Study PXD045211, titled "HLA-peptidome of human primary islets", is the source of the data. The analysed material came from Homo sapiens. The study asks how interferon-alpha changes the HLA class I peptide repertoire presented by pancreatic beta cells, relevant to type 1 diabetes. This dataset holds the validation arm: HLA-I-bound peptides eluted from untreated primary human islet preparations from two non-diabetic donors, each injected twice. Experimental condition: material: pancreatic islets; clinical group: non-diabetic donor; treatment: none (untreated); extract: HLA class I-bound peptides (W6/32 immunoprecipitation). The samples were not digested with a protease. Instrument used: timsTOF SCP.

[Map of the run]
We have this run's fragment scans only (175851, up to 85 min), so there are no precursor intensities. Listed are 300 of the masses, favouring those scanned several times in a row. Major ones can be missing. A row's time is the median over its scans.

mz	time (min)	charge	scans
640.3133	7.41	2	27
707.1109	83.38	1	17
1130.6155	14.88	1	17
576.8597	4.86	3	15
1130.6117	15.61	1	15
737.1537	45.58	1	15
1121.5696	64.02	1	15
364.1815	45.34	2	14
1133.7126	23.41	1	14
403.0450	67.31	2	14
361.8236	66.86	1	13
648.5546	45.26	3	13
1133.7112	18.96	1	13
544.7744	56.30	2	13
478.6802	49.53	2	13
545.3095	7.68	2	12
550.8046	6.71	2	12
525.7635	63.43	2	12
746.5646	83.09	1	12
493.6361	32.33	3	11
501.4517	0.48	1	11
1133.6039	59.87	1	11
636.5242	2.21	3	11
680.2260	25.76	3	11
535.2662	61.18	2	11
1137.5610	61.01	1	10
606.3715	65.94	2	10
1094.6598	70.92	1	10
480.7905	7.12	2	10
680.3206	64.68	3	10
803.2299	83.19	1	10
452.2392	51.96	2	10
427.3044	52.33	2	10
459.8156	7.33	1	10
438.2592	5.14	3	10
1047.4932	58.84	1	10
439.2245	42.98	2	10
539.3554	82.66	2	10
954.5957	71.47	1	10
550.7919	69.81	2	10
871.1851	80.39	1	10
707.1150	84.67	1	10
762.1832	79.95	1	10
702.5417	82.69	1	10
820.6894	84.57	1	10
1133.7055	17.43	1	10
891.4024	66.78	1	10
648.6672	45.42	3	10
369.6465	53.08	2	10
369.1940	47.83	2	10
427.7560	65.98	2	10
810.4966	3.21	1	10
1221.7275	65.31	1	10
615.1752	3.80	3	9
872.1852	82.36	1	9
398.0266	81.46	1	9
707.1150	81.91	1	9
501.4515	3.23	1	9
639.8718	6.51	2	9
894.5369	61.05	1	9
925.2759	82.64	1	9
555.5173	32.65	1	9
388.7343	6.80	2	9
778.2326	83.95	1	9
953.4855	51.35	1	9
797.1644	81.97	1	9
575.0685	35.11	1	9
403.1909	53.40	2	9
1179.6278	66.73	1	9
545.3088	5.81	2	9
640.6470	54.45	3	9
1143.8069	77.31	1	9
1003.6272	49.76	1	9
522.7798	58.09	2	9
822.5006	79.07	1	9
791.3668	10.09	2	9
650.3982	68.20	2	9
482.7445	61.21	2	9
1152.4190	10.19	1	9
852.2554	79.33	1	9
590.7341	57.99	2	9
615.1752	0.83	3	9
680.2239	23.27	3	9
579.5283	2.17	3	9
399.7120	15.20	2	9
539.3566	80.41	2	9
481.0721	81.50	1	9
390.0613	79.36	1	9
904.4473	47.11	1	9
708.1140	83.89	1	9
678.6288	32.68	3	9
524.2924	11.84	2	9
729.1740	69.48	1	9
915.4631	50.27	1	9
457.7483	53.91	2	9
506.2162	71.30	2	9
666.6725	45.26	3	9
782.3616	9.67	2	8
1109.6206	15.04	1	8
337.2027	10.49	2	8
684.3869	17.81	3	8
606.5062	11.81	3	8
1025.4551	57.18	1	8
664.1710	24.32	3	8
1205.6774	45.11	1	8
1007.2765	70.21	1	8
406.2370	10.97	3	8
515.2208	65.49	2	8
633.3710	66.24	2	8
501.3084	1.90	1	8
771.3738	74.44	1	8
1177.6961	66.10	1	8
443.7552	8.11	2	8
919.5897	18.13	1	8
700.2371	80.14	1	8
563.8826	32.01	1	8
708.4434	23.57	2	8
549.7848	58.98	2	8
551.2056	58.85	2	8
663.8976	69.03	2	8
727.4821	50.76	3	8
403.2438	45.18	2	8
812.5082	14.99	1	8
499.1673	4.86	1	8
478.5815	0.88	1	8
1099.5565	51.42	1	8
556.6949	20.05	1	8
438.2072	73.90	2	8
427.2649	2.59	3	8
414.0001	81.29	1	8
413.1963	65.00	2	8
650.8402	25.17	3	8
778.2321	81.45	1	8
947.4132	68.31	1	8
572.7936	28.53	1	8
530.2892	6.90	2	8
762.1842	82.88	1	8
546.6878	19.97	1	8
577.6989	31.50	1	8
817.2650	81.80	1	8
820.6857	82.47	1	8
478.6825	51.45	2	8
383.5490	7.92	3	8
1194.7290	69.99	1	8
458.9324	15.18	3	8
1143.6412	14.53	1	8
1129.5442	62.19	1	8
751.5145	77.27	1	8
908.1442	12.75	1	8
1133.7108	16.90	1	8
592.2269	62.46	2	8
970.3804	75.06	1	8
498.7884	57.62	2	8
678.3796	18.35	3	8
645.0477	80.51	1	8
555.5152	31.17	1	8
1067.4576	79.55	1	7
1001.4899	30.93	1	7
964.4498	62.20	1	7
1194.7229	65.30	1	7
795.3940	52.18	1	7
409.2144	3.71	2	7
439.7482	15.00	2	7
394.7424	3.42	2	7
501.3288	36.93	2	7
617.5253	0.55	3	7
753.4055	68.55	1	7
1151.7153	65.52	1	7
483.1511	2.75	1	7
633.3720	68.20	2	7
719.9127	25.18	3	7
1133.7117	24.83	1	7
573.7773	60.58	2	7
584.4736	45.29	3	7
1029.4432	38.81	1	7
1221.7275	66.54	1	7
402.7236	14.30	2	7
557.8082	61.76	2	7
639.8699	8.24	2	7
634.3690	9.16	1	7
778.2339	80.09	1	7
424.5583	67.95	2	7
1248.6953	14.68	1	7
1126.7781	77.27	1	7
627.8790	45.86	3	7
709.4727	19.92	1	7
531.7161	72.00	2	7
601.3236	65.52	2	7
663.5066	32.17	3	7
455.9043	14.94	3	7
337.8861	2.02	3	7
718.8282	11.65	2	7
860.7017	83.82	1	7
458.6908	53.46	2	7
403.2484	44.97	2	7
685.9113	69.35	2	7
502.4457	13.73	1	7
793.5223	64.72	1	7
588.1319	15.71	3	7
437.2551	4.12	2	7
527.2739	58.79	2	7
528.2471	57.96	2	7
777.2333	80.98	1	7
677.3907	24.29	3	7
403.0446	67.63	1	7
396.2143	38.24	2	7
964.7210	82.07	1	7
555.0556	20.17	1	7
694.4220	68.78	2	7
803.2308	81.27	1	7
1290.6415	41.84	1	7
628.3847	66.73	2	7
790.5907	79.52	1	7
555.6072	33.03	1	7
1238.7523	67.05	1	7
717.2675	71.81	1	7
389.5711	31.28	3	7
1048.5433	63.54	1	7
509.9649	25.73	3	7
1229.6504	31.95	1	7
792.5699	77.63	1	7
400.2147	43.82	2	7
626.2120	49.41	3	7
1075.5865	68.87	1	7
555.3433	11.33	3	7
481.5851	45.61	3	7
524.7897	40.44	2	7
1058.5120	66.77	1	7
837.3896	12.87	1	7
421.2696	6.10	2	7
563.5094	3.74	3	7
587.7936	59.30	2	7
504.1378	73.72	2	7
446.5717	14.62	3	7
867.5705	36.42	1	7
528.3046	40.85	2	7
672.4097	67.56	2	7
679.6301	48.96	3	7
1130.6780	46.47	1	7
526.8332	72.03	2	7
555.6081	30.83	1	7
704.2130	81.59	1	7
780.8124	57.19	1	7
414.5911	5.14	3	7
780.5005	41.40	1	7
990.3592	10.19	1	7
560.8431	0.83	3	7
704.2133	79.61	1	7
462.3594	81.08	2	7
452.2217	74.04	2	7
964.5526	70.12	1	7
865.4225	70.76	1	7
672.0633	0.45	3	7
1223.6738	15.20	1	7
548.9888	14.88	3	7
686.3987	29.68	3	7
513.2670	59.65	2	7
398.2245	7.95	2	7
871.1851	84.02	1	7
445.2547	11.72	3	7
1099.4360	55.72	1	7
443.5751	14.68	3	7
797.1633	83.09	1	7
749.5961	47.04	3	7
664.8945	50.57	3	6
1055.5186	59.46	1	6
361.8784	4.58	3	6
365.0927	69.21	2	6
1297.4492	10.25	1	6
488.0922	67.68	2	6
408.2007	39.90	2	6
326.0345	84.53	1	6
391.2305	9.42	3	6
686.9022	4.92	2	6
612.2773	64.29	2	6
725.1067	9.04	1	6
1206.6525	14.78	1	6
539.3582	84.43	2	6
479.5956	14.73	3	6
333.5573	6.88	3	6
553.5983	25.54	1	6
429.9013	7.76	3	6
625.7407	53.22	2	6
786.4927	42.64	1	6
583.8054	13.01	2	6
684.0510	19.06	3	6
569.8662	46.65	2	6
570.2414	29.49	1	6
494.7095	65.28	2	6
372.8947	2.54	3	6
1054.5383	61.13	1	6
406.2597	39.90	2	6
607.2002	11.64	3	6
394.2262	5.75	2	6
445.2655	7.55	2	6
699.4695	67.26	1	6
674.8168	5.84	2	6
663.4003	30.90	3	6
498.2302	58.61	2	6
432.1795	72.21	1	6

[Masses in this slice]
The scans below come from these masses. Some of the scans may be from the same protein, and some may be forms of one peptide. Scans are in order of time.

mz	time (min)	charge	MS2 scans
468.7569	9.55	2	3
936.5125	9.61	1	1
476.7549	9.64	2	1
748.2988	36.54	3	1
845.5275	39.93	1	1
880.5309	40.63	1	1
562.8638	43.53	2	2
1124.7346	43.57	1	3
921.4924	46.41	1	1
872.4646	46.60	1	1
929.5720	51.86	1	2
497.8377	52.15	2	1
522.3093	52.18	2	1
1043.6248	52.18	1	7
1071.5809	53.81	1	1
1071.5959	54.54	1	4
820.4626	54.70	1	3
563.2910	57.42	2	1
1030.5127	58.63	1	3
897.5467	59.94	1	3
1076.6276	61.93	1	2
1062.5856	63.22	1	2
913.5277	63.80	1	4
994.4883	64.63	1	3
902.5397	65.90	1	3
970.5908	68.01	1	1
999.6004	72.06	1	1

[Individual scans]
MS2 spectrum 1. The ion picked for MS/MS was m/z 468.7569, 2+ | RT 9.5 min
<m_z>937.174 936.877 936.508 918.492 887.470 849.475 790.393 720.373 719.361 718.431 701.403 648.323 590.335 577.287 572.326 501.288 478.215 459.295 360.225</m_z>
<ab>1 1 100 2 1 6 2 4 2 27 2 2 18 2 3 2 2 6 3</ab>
Fragment annotation: 360.225 [y4], 459.295 [y5], 590.335 [y6], 718.431 [y7], 849.475 [y8], 478.215 [b4], 577.287 [b5], 648.323 [b6], 719.361 [b7], 790.393 [b8], 701.403 [y7-NH3], 936.508 [p]
Peptide call: SMKMVAAAK
Chance of being right: 99%
Protein: ATP synthase F(1) complex subunit gamma, mitochondrial (ATP5F1C, P36542)

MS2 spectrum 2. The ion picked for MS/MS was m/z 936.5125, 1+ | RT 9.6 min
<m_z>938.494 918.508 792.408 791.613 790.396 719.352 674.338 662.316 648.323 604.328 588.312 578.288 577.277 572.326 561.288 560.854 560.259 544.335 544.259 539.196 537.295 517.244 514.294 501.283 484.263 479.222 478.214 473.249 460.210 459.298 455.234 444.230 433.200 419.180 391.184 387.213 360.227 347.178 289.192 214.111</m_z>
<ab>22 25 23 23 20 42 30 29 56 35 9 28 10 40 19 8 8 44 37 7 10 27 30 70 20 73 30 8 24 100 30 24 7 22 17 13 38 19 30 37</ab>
The same neutral mass as scan 1, in a different charge state and at about the same time. Recurring here: scan 1's b4, b5, b6, b7, b8, y4 and y5.
Fragment annotation: 289.192 [y3], 360.227 [y4], 459.298 [y5], 347.178 [b3], 478.214 [b4], 577.277 [b5], 648.323 [b6], 719.352 [b7], 790.396 [b8], 460.210 [b4-H2O], 560.259 [b5-NH3], 918.508 [p-H2O], 391.184 [int(MKM)]
Peptide call: SMKMVAAAK
Chance of being right: 99%
Protein: ATP synthase F(1) complex subunit gamma, mitochondrial (ATP5F1C, P36542)

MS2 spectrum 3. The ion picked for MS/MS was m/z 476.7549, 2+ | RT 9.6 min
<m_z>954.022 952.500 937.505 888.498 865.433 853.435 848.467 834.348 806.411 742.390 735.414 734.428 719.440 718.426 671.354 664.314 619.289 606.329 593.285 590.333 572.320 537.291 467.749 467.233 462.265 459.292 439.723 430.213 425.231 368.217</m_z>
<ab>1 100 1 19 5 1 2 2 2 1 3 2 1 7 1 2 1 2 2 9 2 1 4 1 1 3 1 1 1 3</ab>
Compared with scan 1, this peptide measures about 16.00 Da heavier. Shared peaks include scan 1's y5, y6 and y7. Shifted by that mass: that scan's b6 to 664.314.
Fragment annotation: 459.292 [y5], 590.333 [y6], 718.426 [y7], 664.314 [b6], 430.213 [b4-CH4SO], 671.354 [b7-CH4SO], 742.390 [b8-CH4SO], 467.749 [p-H2O++], 952.500 [p], 719.440 [y7 isotope]
Peptide call: SM[Oxidation]KMVAAAK
Chance of being right: 80%
Other contenders: SMKM[Oxidation]VAAAK, probability 15%
Protein: ATP synthase F(1) complex subunit gamma, mitochondrial (ATP5F1C, P36542)

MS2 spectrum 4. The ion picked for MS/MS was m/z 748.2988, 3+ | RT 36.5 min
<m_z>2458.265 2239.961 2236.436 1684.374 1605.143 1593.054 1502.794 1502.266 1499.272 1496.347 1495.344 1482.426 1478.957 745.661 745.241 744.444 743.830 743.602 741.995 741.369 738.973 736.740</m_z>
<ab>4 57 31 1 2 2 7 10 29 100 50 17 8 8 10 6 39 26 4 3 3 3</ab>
Fragment annotation: -
Peptide call: no reliable match

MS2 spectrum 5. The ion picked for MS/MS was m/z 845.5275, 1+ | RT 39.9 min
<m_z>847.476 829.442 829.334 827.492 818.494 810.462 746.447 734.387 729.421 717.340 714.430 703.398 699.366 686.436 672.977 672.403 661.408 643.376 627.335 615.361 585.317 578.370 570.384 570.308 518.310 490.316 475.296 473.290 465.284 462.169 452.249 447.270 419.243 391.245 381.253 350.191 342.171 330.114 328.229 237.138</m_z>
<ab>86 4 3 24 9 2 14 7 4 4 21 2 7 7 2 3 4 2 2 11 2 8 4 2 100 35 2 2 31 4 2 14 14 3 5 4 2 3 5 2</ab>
Fragment annotation: 328.229 [y3], 465.284 [y4], 578.370 [y5], 746.447 [y7], 381.253 [b4], 518.310 [b5], 615.361 [b6], 714.430 [b7], 447.270 [y4-H2O], 490.316 [a5], 686.436 [a7], 419.243 [int(PAIH)]
Peptide call: VPAIHPVL
Chance of being right: 99%
Protein: Chymotrypsinogen B2 (CTRB2, Q6GPI1) (or a close relative)

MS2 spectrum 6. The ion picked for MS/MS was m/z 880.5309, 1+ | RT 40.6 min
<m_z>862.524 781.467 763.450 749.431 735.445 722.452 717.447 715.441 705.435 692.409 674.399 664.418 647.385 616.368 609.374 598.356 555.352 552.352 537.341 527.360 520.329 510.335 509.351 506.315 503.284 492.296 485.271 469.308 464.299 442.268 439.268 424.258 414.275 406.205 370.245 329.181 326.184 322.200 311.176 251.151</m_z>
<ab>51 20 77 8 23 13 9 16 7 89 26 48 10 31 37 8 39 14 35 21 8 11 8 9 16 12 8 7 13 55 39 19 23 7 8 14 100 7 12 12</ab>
Fragment annotation: 326.184 [y3], 439.268 [y4], 552.352 [y5], 609.374 [y6], 722.452 [y7], 329.181 [b4], 442.268 [b5], 555.352 [b6], 692.409 [b7], 763.450 [b8], 311.176 [b4-H2O], 424.258 [b5-H2O], 537.341 [b6-H2O], 674.399 [b7-H2O], 414.275 [a5], 527.360 [a6], 664.418 [a7], 735.445 [a8], 862.524 [p-H2O], 251.151 [int(IH)]
Peptide call: GTIGLIHAV
Chance of being right: 99%
Protein: Ubiquitin carboxyl-terminal hydrolase isozyme L1 (UCHL1, P09936)

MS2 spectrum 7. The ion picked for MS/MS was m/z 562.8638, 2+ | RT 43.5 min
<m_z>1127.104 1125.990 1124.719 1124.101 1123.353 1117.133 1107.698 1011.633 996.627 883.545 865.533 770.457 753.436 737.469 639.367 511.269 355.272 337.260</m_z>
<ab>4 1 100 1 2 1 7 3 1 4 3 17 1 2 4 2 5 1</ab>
Fragment annotation: 770.457 [y6], 883.545 [y7], 996.627 [y8], 355.272 [b3], 737.469 [b6], 865.533 [b7], 753.436 [y6-NH3], 337.260 [b3-H2O], 1124.719 [p], 511.269 [int(PWVQ)], 639.367 [int(PWVQK)]
Peptide call: KLIPWVQKI
Chance of being right: 98%
Protein: Chymotrypsinogen B2 (CTRB2, Q6GPI1) (or a close relative)

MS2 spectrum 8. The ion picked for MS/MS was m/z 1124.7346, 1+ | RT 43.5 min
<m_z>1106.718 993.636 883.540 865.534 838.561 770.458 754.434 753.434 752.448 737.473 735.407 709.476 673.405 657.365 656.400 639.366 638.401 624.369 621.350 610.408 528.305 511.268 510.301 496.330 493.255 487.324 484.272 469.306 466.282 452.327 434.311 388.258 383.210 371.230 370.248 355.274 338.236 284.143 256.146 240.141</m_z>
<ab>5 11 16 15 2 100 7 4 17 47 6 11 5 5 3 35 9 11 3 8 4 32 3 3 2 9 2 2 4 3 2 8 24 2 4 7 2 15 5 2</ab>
Same neutral mass as scan 7, at another charge and at about the same time. The peaks in common include that scan's b3, b6, b7, y6 and y7.
Fragment annotation: 388.258 [y3], 487.324 [y4], 673.405 [y5], 770.458 [y6], 883.540 [y7], 355.274 [b3], 452.327 [b4], 638.401 [b5], 737.473 [b6], 865.534 [b7], 993.636 [b8], 370.248 [y3-H2O], 753.434 [y6-NH3], 434.311 [b4-H2O], 610.408 [a5], 709.476 [a6], 1106.718 [p-H2O], 256.146 [int(PW-CO)], 284.143 [int(PW)], 383.210 [int(PWV)], 510.301 [int(LIPW)], 511.268 [int(PWVQ)], 639.366 [int(PWVQK)]
Peptide call: KLIPWVQKI
Chance of being right: 99%
Protein: Chymotrypsinogen B2 (CTRB2, Q6GPI1) (or a close relative)

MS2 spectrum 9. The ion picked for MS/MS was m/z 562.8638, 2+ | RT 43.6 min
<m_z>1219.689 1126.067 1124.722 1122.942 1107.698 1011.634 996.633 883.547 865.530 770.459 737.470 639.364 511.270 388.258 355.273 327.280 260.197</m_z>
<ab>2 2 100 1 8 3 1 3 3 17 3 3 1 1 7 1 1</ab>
Same precursor as scan 7 and at about the same time. Recurring here: scan 7's b3, b6, b7, y6, y7 and y8.
Fragment annotation: 260.197 [y2], 388.258 [y3], 770.459 [y6], 883.547 [y7], 996.633 [y8], 355.273 [b3], 737.470 [b6], 865.530 [b7], 327.280 [a3], 1124.722 [p], 511.270 [int(PWVQ)], 639.364 [int(PWVQK)]
Peptide call: KLIPWVQKI
Chance of being right: 99%
Protein: Chymotrypsinogen B2 (CTRB2, Q6GPI1) (or a close relative)

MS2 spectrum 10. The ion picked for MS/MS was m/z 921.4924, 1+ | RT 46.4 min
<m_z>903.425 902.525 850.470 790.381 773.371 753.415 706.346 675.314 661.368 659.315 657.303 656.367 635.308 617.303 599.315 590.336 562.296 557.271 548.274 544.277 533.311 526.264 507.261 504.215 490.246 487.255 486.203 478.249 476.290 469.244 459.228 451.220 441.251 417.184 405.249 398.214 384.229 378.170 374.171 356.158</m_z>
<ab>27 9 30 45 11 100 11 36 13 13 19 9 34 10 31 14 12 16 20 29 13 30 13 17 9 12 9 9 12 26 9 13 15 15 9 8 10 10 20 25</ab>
Fragment annotation: 656.367 [y7], 753.415 [y8], 850.470 [y9], 476.290 [b5], 533.311 [b6], 590.336 [b7], 661.368 [b8], 405.249 [int(PPPL)]
Peptide call: APPPLGGAEL
Chance of being right: 90%
Protein: E3 ubiquitin-protein ligase MGRN1 (MGRN1, O60291)

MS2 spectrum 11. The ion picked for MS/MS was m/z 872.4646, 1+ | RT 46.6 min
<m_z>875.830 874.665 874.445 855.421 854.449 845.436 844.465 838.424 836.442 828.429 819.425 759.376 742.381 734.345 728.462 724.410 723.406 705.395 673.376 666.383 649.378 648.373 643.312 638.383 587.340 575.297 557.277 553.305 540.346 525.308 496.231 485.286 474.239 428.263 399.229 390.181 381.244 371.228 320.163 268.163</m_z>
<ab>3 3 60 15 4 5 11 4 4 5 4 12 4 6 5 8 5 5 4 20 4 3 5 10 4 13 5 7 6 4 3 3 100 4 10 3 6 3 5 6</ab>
Fragment annotation: 320.163 [y3], 474.239 [y5], 575.297 [y6], 759.376 [y8], 399.229 [b4], 553.305 [b6], 666.383 [b7], 723.406 [b8], 557.277 [y6-H2O], 648.373 [b7-H2O], 705.395 [b8-H2O], 371.228 [a4], 525.308 [a6], 638.383 [a7], 854.449 [p-H2O], 855.421 [p-NH3], 268.163 [int(PGL)]
Peptide call: LPSTPGLGM
Chance of being right: 99%
Protein: Transmembrane emp24 domain-containing protein 4 (TMED4, Q7Z7H5)

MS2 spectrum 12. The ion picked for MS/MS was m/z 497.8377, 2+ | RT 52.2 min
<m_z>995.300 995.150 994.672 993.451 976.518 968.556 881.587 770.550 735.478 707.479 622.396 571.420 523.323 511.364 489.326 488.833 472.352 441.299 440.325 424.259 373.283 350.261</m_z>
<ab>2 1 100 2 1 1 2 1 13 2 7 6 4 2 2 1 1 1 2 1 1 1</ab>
Fragment annotation: 373.283 [y3], 472.352 [y4], 571.420 [y5], 350.261 [y6++], 770.550 [y7], 424.259 [b4], 523.323 [b5], 622.396 [b6], 735.478 [b7], 707.479 [a7], 488.833 [p-H2O++], 489.326 [p-NH3++], 994.672 [p], 440.325 [int(KVVI)]
Peptide call: [Gln->pyro-Glu]-QIAKVVIKI
Chance of being right: 99%
Protein: MYND-type zinc finger-containing chromatin reader ZMYND8 (ZMYND8, Q9ULU4)

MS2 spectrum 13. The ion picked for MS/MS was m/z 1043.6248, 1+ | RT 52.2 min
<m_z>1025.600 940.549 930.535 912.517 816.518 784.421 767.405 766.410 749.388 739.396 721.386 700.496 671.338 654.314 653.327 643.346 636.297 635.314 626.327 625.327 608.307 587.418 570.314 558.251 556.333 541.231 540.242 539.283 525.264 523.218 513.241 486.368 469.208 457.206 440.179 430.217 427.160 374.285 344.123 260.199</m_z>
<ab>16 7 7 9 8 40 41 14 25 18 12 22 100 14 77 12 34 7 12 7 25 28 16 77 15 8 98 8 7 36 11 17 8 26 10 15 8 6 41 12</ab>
Fragment annotation: 260.199 [y2], 486.368 [y4], 587.418 [y5], 700.496 [y6], 344.123 [b3], 457.206 [b4], 558.251 [b5], 671.338 [b6], 784.421 [b7], 912.517 [b8], 440.179 [b4-NH3], 540.242 [b5-H2O], 541.231 [b5-NH3], 653.327 [b6-H2O], 654.314 [b6-NH3], 766.410 [b7-H2O], 767.405 [b7-NH3], 643.346 [a6], 1025.600 [p-H2O]
Peptide call: NNDITLLKL
Chance of being right: 99%
Protein: Chymotrypsinogen B2 (CTRB2, Q6GPI1) (or a close relative)

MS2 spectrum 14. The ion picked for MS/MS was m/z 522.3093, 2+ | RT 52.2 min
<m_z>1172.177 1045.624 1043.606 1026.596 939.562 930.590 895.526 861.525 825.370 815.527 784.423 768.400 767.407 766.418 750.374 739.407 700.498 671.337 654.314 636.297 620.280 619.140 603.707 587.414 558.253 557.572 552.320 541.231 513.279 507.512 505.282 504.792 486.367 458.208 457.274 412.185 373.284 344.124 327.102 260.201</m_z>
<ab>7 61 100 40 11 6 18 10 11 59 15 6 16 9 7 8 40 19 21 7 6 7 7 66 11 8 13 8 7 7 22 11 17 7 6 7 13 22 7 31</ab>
The same neutral mass as scan 13, at another charge and at about the same time. Recurring here: that scan's b3, b5, b6, b7, y2, y4, y5 and y6.
Fragment annotation: 260.201 [y2], 373.284 [y3], 486.367 [y4], 587.414 [y5], 700.498 [y6], 815.527 [y7], 344.124 [b3], 558.253 [b5], 671.337 [b6], 784.423 [b7], 541.231 [b5-NH3], 654.314 [b6-NH3], 766.418 [b7-H2O], 767.407 [b7-NH3], 1043.606 [p], 768.400 [b7-NH3 isotope]
Peptide call: NNDITLLKL
Chance of being right: 99%
Protein: Chymotrypsinogen B2 (CTRB2, Q6GPI1) (or a close relative)

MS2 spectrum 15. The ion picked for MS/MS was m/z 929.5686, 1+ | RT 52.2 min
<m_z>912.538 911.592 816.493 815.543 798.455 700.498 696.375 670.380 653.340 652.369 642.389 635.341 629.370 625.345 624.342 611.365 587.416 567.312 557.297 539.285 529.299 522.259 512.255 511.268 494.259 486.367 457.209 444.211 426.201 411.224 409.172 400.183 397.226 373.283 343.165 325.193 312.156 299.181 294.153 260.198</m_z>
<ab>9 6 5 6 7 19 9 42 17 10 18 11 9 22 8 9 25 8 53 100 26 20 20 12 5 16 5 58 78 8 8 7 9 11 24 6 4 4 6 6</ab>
Compared with scan 14, this peptide measures about 114.04 Da lighter. Recurring here: scan 14's y2, y3, y4, y5 and y6. Moved by the same mass: that scan's b5 to 444.211 (b4 here), b6 to 557.297 (b5 here), b7 to 670.380 (b6 here).
Fragment annotation: 260.198 [y2], 373.283 [y3], 486.367 [y4], 587.416 [y5], 700.498 [y6], 343.165 [b3], 444.211 [b4], 557.297 [b5], 670.380 [b6], 426.201 [b4-H2O], 539.285 [b5-H2O], 652.369 [b6-H2O], 529.299 [a5], 642.389 [a6], 912.538 [p-NH3]
Peptide call: NDITLLKL
Chance of being right: 98%
Protein: Chymotrypsinogen B2 (CTRB2, Q6GPI1) (or a close relative)

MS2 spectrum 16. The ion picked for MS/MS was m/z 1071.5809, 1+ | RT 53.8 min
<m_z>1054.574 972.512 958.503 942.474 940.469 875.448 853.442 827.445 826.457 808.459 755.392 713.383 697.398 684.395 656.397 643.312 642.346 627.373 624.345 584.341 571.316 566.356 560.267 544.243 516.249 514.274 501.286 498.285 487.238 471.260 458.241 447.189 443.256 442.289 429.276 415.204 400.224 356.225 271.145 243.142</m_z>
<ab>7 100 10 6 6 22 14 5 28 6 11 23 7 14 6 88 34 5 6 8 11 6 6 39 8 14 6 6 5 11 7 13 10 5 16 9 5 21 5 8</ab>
Fragment annotation: 429.276 [y4], 875.448 [y8], 972.512 [y9], 514.274 [b5], 643.312 [b6], 853.442 [b8], 940.469 [b9], 1054.574 [p-NH3], 415.204 [int(PPGY)], 447.189 [int(PGYE)], 544.243 [int(PPGYE)]
Peptide call: VPPGYEPISL
Chance of being right: 99%
Protein: E3 ubiquitin-protein ligase MGRN1 (MGRN1, O60291)

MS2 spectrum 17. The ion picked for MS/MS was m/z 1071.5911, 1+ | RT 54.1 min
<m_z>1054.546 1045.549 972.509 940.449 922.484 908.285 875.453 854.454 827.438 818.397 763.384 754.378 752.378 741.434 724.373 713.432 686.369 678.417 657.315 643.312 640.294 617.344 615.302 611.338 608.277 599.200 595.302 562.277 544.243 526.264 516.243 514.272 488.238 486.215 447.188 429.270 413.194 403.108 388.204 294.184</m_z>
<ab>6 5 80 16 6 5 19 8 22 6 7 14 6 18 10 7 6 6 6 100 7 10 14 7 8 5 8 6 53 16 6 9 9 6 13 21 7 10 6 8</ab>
Same precursor as scan 16 and at about the same time. Recurring here: that scan's b5, b6, y4, y8 and y9.
Fragment annotation: 429.270 [y4], 875.453 [y8], 972.509 [y9], 294.184 [b3], 514.272 [b5], 643.312 [b6], 922.484 [b9-H2O], 1054.546 [p-NH3], 447.188 [int(PGYE)], 544.243 [int(PPGYE)]
Peptide call: VPPGYEPISL
Chance of being right: 99%
Protein: E3 ubiquitin-protein ligase MGRN1 (MGRN1, O60291)

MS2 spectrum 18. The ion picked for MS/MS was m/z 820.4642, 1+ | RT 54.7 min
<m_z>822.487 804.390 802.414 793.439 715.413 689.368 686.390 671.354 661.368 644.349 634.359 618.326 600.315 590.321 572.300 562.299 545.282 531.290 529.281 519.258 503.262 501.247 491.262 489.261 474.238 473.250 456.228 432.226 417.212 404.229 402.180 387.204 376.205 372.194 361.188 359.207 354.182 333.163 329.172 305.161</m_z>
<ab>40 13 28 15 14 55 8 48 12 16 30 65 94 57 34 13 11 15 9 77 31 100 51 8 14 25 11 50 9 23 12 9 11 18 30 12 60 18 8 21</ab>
Fragment annotation: 372.194 [b3], 519.258 [b4], 618.326 [b5], 689.368 [b6], 501.247 [b4-H2O], 600.315 [b5-H2O], 671.354 [b6-H2O], 491.262 [a4], 590.321 [a5], 661.368 [a6], 802.414 [p-H2O], 404.229 [int(QKF)]
Peptide call: DQKFVAI
Chance of being right: 70%
Other contenders: SVAGGFVAL, probability 20%

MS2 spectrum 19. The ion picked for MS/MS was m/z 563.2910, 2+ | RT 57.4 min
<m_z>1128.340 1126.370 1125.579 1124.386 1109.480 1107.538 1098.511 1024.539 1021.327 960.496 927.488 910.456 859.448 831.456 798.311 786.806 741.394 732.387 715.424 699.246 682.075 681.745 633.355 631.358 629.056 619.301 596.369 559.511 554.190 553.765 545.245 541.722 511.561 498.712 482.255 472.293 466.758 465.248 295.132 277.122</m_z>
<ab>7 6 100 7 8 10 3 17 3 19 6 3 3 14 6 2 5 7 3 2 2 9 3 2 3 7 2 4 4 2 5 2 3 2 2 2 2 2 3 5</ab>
Fragment annotation: 295.132 [y2], 741.394 [y6], 927.488 [y7], 1024.539 [y8], 482.255 [b4], 619.301 [b5], 732.387 [b6], 831.456 [b7], 960.496 [b8], 277.122 [y2-H2O], 1125.579 [p]
Peptide call: TPWPHIVEF
Chance of being right: 99%
Protein: tRNA (carboxymethyluridine(34)-5-O)-methyltransferase ALKBH8 (ALKBH8, Q96BT7)

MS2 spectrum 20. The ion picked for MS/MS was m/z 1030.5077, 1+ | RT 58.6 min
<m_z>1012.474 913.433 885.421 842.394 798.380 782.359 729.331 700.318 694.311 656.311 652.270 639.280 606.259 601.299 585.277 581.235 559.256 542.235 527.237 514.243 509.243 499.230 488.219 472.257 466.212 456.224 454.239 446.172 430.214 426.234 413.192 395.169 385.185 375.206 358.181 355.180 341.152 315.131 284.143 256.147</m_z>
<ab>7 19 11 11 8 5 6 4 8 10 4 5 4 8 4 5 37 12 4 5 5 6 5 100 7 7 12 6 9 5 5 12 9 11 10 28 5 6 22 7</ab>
Fragment annotation: 375.206 [y3], 472.257 [y4], 601.299 [y5], 430.214 [b4], 559.256 [b5], 656.311 [b6], 842.394 [b7], 913.433 [b8], 413.192 [b4-NH3], 542.235 [b5-NH3], 639.280 [b6-NH3], 885.421 [a8], 256.147 [int(PW-CO)], 284.143 [int(PW)], 341.152 [int(NEP)], 355.180 [int(PWA)], 454.239 [int(LNEP)], 488.219 [int(MLNE)]
Peptide call: AMLNEPWAV
Chance of being right: 99%
Protein: E3 ubiquitin-protein ligase RNF31 (RNF31, Q96EP0)

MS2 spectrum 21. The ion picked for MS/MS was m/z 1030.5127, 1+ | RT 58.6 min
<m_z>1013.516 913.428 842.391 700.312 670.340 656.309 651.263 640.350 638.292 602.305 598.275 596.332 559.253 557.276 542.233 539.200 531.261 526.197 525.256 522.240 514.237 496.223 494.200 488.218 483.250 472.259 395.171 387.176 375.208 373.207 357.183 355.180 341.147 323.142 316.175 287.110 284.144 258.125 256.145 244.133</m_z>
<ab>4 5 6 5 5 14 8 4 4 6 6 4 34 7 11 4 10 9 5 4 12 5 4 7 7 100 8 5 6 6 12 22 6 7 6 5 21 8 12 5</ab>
Same precursor as scan 20 and at about the same time. Shared peaks include that scan's b5, b6, b7, b8, y3 and y4.
Fragment annotation: 375.208 [y3], 472.259 [y4], 316.175 [b3], 559.253 [b5], 656.309 [b6], 842.391 [b7], 913.428 [b8], 542.233 [b5-NH3], 638.292 [b6-H2O], 531.261 [a5], 256.145 [int(PW-CO)], 258.125 [int(WA)], 284.144 [int(PW)], 323.142 [int(NEP-H2O)], 341.147 [int(NEP)], 355.180 [int(PWA)], 357.183 [int(LNE)], 488.218 [int(MLNE)]
Peptide call: AMLNEPWAV
Chance of being right: 99%
Protein: E3 ubiquitin-protein ligase RNF31 (RNF31, Q96EP0)

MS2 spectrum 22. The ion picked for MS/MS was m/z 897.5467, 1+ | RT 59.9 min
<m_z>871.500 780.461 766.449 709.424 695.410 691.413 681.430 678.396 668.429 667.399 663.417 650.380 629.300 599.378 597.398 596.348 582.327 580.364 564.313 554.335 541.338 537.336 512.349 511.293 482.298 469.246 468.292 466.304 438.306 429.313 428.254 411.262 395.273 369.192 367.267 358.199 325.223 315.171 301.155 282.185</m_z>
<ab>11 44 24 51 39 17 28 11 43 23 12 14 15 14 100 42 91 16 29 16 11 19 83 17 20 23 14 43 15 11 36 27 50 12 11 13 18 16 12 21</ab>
Fragment annotation: 429.313 [y4], 597.398 [y6], 668.429 [y7], 301.155 [b3], 469.246 [b5], 582.327 [b6], 695.410 [b7], 766.449 [b8], 564.313 [b6-H2O], 678.396 [b7-NH3], 554.335 [a6], 282.185 [int(PAI)], 395.273 [int(PAIL)], 466.304 [int(PAILA)]
Peptide call: TQAPAILAL
Chance of being right: 95%
Protein: Palmitoyltransferase ZDHHC1 (ZDHHC1, Q8WTX9)

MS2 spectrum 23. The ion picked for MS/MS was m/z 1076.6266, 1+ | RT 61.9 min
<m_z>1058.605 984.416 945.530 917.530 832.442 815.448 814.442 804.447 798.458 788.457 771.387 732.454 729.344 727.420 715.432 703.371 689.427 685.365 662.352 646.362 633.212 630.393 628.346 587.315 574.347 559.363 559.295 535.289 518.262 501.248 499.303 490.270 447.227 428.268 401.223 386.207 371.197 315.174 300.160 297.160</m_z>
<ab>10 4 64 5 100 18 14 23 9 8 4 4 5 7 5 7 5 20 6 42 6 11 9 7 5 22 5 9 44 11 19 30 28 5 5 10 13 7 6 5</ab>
Fragment annotation: 559.363 [y4], 630.393 [y5], 447.227 [b4], 518.262 [b5], 646.362 [b6], 832.442 [b7], 945.530 [b8], 727.420 [y6-H2O], 798.458 [y7-H2O], 628.346 [b6-H2O], 814.442 [b7-H2O], 490.270 [a5], 804.447 [a7], 917.530 [a8], 1058.605 [p-H2O], 300.160 [int(LAD)], 315.174 [int(DAK)], 371.197 [int(LADA)], 386.207 [int(ADAK)], 428.268 [int(KWI)], 499.303 [int(AKWI)], 501.248 [int(DAKW)]
Peptide call: FLADAKWIL
Chance of being right: 99%
Protein: MYND-type zinc finger-containing chromatin reader ZMYND8 (ZMYND8, Q9ULU4)

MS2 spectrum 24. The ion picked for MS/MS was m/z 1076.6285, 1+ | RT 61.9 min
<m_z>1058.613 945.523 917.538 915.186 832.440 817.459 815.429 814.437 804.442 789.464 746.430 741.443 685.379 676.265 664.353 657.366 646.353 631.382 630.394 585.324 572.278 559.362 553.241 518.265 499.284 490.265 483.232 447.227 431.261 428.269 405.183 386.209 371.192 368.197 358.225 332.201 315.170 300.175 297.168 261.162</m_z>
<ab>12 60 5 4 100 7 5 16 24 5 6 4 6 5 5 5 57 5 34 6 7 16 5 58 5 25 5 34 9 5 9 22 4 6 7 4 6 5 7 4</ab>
The same precursor as scan 23 and at about the same time. Shared peaks include scan 23's b4, b5, b6, b7, b8, y4 and y5.
Fragment annotation: 431.261 [y3], 559.362 [y4], 630.394 [y5], 261.162 [b2], 332.201 [b3], 447.227 [b4], 518.265 [b5], 646.353 [b6], 832.440 [b7], 945.523 [b8], 814.437 [b7-H2O], 815.429 [b7-NH3], 490.265 [a5], 804.442 [a7], 917.538 [a8], 1058.613 [p-H2O], 300.175 [int(WI)], 315.170 [int(DAK)], 371.192 [int(LADA)], 386.209 [int(ADAK)], 428.269 [int(KWI)]
Peptide call: FLADAKWIL
Chance of being right: 99%
Protein: MYND-type zinc finger-containing chromatin reader ZMYND8 (ZMYND8, Q9ULU4)

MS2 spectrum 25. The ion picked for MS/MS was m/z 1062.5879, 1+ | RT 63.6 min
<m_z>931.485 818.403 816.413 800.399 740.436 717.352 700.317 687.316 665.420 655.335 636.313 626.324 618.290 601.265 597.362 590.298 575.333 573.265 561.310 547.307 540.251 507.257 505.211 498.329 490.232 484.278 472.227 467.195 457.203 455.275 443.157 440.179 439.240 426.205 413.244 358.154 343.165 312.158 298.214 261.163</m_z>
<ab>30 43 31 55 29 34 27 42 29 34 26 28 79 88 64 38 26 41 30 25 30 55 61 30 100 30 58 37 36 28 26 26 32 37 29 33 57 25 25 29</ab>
Fragment annotation: 261.163 [b2], 490.232 [b4], 618.290 [b5], 717.352 [b6], 818.403 [b7], 931.485 [b8], 472.227 [b4-H2O], 601.265 [b5-NH3], 700.317 [b6-NH3], 800.399 [b7-H2O], 590.298 [a5], 343.165 [int(LND)], 457.203 [int(NDQV)]
Peptide call: FLNDQVTLL
Chance of being right: 95%
Protein: Peroxisome proliferator-activated receptor delta (PPARD, Q03181)

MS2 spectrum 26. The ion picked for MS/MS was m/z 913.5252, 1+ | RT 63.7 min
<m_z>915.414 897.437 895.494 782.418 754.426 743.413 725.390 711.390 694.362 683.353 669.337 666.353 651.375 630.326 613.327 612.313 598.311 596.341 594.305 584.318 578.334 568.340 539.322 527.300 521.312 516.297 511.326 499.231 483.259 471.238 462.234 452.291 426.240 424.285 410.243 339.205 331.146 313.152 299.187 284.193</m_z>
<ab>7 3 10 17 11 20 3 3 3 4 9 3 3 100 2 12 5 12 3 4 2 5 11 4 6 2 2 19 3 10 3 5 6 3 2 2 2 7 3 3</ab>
Fragment annotation: 462.234 [y4], 630.326 [y6], 743.413 [y7], 284.193 [b3], 452.291 [b5], 539.322 [b6], 596.341 [b7], 782.418 [b8], 612.313 [y6-H2O], 725.390 [y7-H2O], 521.312 [b6-H2O], 578.334 [b7-H2O], 511.326 [a6], 568.340 [a7], 754.426 [a8], 895.494 [p-H2O], 313.152 [int(PASG)], 331.146 [int(SGW)], 499.231 [int(PASGW)], 613.327 [y6-H2O isotope]
Peptide call: VALPASGWL
Chance of being right: 99%
Protein: Glycoprotein integral membrane protein 1 (GINM1, Q9NU53)

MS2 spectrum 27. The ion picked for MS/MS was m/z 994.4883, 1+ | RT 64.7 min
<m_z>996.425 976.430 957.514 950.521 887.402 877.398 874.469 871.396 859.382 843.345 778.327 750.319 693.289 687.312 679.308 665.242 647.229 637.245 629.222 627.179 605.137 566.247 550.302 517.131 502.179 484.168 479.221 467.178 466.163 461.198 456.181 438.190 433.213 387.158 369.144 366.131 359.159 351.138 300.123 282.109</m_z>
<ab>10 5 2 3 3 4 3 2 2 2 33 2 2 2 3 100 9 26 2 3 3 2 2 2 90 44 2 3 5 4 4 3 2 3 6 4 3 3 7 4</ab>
Fragment annotation: 300.123 [b3], 387.158 [b4], 502.179 [b5], 665.242 [b6], 778.327 [b7], 877.398 [b8], 369.144 [b4-H2O], 484.168 [b5-H2O], 647.229 [b6-H2O], 859.382 [b8-H2O], 359.159 [a4], 637.245 [a6], 366.131 [int(SDY)], 467.178 [int(TSDY)], 479.221 [int(SDYL)]
Peptide call: [Gln->pyro-Glu]-QSTSDYLVV
Chance of being right: 99%
Protein: Ubiquitin thioesterase OTUB1 (OTUB1, Q96FW1)

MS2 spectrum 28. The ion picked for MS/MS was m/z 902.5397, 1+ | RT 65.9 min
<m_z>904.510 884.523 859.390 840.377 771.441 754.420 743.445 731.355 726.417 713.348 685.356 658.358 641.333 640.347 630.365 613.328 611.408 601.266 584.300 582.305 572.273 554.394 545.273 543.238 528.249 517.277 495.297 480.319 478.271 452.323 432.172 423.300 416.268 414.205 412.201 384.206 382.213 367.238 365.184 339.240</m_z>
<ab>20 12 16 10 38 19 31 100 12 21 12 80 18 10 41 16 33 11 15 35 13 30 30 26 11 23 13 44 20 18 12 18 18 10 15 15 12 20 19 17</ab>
Fragment annotation: 554.394 [y5], 611.408 [y6], 545.273 [b5], 658.358 [b6], 771.441 [b7], 528.249 [b5-NH3], 640.347 [b6-H2O], 641.333 [b6-NH3], 754.420 [b7-NH3], 517.277 [a5], 630.365 [a6], 743.445 [a7], 884.523 [p-H2O], 367.238 [int(GPVL)], 382.213 [int(QGPV)], 423.300 [int(PVLL)]
Peptide call: YQGPVLLI
Chance of being right: 99%
Protein: Phosphatidylserine lipase ABHD16A (ABHD16A, O95870)

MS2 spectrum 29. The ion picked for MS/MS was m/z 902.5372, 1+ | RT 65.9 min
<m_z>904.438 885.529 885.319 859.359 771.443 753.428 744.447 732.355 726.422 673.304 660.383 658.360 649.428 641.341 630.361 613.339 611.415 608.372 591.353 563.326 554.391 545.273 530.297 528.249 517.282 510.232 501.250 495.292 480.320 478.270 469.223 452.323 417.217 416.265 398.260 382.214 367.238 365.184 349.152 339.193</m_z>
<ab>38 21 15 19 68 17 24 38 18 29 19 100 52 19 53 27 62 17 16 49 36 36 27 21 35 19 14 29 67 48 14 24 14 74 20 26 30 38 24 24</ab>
Same precursor as scan 28 and at about the same time. The peaks in common include that scan's b5, b6, b7, y5 and y6.
Fragment annotation: 554.391 [y5], 611.415 [y6], 349.152 [b3], 545.273 [b5], 658.360 [b6], 771.443 [b7], 528.249 [b5-NH3], 753.428 [b7-H2O], 517.282 [a5], 630.361 [a6], 367.238 [int(GPVL)], 382.214 [int(QGPV)]
Peptide call: YQGPVLLI
Chance of being right: 99%
Protein: Phosphatidylserine lipase ABHD16A (ABHD16A, O95870)

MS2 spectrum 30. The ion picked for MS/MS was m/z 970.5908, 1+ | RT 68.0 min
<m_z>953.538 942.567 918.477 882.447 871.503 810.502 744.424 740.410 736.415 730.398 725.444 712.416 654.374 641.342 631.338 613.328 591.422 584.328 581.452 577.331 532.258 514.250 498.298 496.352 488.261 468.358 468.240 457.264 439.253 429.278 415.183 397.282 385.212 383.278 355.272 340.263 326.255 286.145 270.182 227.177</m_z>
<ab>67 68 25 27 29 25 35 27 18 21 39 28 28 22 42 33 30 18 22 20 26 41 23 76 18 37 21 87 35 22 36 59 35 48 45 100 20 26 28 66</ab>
Fragment annotation: 532.258 [y5], 631.338 [y6], 744.424 [y7], 227.177 [b2], 340.263 [b3], 496.352 [b5], 514.250 [y5-H2O], 613.328 [y6-H2O], 591.422 [b6-H2O], 468.358 [a5], 270.182 [int(LVG)], 286.145 [int(GID)], 385.212 [int(VGID)], 415.183 [int(GIDE)]
Peptide call: LLLVGIDEV
Chance of being right: 95%
Protein: AP-4 complex subunit beta-1 (AP4B1, Q9Y6B7)

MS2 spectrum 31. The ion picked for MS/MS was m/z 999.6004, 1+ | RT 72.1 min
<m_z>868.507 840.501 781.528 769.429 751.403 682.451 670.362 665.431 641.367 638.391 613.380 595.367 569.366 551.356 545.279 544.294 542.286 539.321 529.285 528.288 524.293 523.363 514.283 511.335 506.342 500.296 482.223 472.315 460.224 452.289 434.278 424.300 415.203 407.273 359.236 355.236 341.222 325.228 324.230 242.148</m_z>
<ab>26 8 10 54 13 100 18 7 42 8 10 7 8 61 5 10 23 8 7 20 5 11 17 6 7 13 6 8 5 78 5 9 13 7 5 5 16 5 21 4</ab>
Fragment annotation: 359.236 [y3], 472.315 [y4], 682.451 [y6], 781.528 [y7], 415.203 [b4], 528.288 [b5], 641.367 [b6], 769.429 [b7], 868.507 [b8], 341.222 [y3-H2O], 665.431 [y6-NH3], 500.296 [a5], 613.380 [a6], 840.501 [a8], 242.148 [int(LQ)], 324.230 [int(PLL)], 355.236 [int(LLQ)], 452.289 [int(PLLQ)], 551.356 [int(PLLQV)], 325.228 [int(PLL) isotope], 529.285 [b5 isotope]
Peptide call: SMVPLLQVI
Chance of being right: 99%
Protein: Ubiquitin-protein ligase E3C (UBE3C, Q15386)

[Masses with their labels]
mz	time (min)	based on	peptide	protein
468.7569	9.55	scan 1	SMKMVAAAK	ATP5F1C
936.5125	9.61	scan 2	SMKMVAAAK	ATP5F1C
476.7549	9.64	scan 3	SM[Oxidation]KMVAAAK (site uncertain)	ATP5F1C
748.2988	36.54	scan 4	unknown	-
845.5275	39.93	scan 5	VPAIHPVL	CTRB2 (or a close relative)
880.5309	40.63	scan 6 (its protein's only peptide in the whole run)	GTIGLIHAV	UCHL1 (rests on one peptide)
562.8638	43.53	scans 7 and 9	KLIPWVQKI	CTRB2 (or a close relative)
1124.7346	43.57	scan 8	KLIPWVQKI	CTRB2 (or a close relative)
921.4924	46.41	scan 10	APPPLGGAEL	MGRN1
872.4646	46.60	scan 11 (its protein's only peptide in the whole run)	LPSTPGLGM	TMED4 (rests on one peptide)
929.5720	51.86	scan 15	NDITLLKL	CTRB2 (or a close relative)
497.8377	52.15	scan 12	[Gln->pyro-Glu]-QIAKVVIKI	ZMYND8
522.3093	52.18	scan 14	NNDITLLKL	CTRB2 (or a close relative)
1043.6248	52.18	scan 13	NNDITLLKL	CTRB2 (or a close relative)
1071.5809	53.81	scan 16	VPPGYEPISL	MGRN1
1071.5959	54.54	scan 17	VPPGYEPISL	MGRN1
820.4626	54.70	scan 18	DQKFVAI (uncertain)	-
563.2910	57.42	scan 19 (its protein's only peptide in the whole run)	TPWPHIVEF	ALKBH8 (rests on one peptide)
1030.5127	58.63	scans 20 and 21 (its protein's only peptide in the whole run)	AMLNEPWAV	RNF31 (rests on one peptide)
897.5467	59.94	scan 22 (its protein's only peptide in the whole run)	TQAPAILAL	ZDHHC1 (rests on one peptide)
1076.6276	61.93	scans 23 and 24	FLADAKWIL	ZMYND8
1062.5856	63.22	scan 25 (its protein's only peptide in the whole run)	FLNDQVTLL	PPARD (rests on one peptide)
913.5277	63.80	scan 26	VALPASGWL	GINM1
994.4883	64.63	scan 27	[Gln->pyro-Glu]-QSTSDYLVV	OTUB1
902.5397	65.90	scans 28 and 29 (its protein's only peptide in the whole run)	YQGPVLLI	ABHD16A (rests on one peptide)
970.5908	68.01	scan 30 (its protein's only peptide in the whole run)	LLLVGIDEV	AP4B1 (rests on one peptide)
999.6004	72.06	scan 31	SMVPLLQVI	UBE3C

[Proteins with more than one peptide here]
- Scans 5, 7, 8, 9, 13, 14 and 15: 4 peptides of Chymotrypsinogen B2 (CTRB2, Q6GPI1). These scans cover residues 21-28, 118-126 and 251-259 of its 263 residues. Each could also come from a close relative.
- Scans 10, 16 and 17: 2 peptides of E3 ubiquitin-protein ligase MGRN1 (MGRN1, O60291). These scans cover residues 382-391 and 476-485 of its 552 residues.
- Scans 12, 23 and 24: 2 peptides of MYND-type zinc finger-containing chromatin reader ZMYND8 (ZMYND8, Q9ULU4). These scans cover residues 213-221 and 236-244 of its 1186 residues.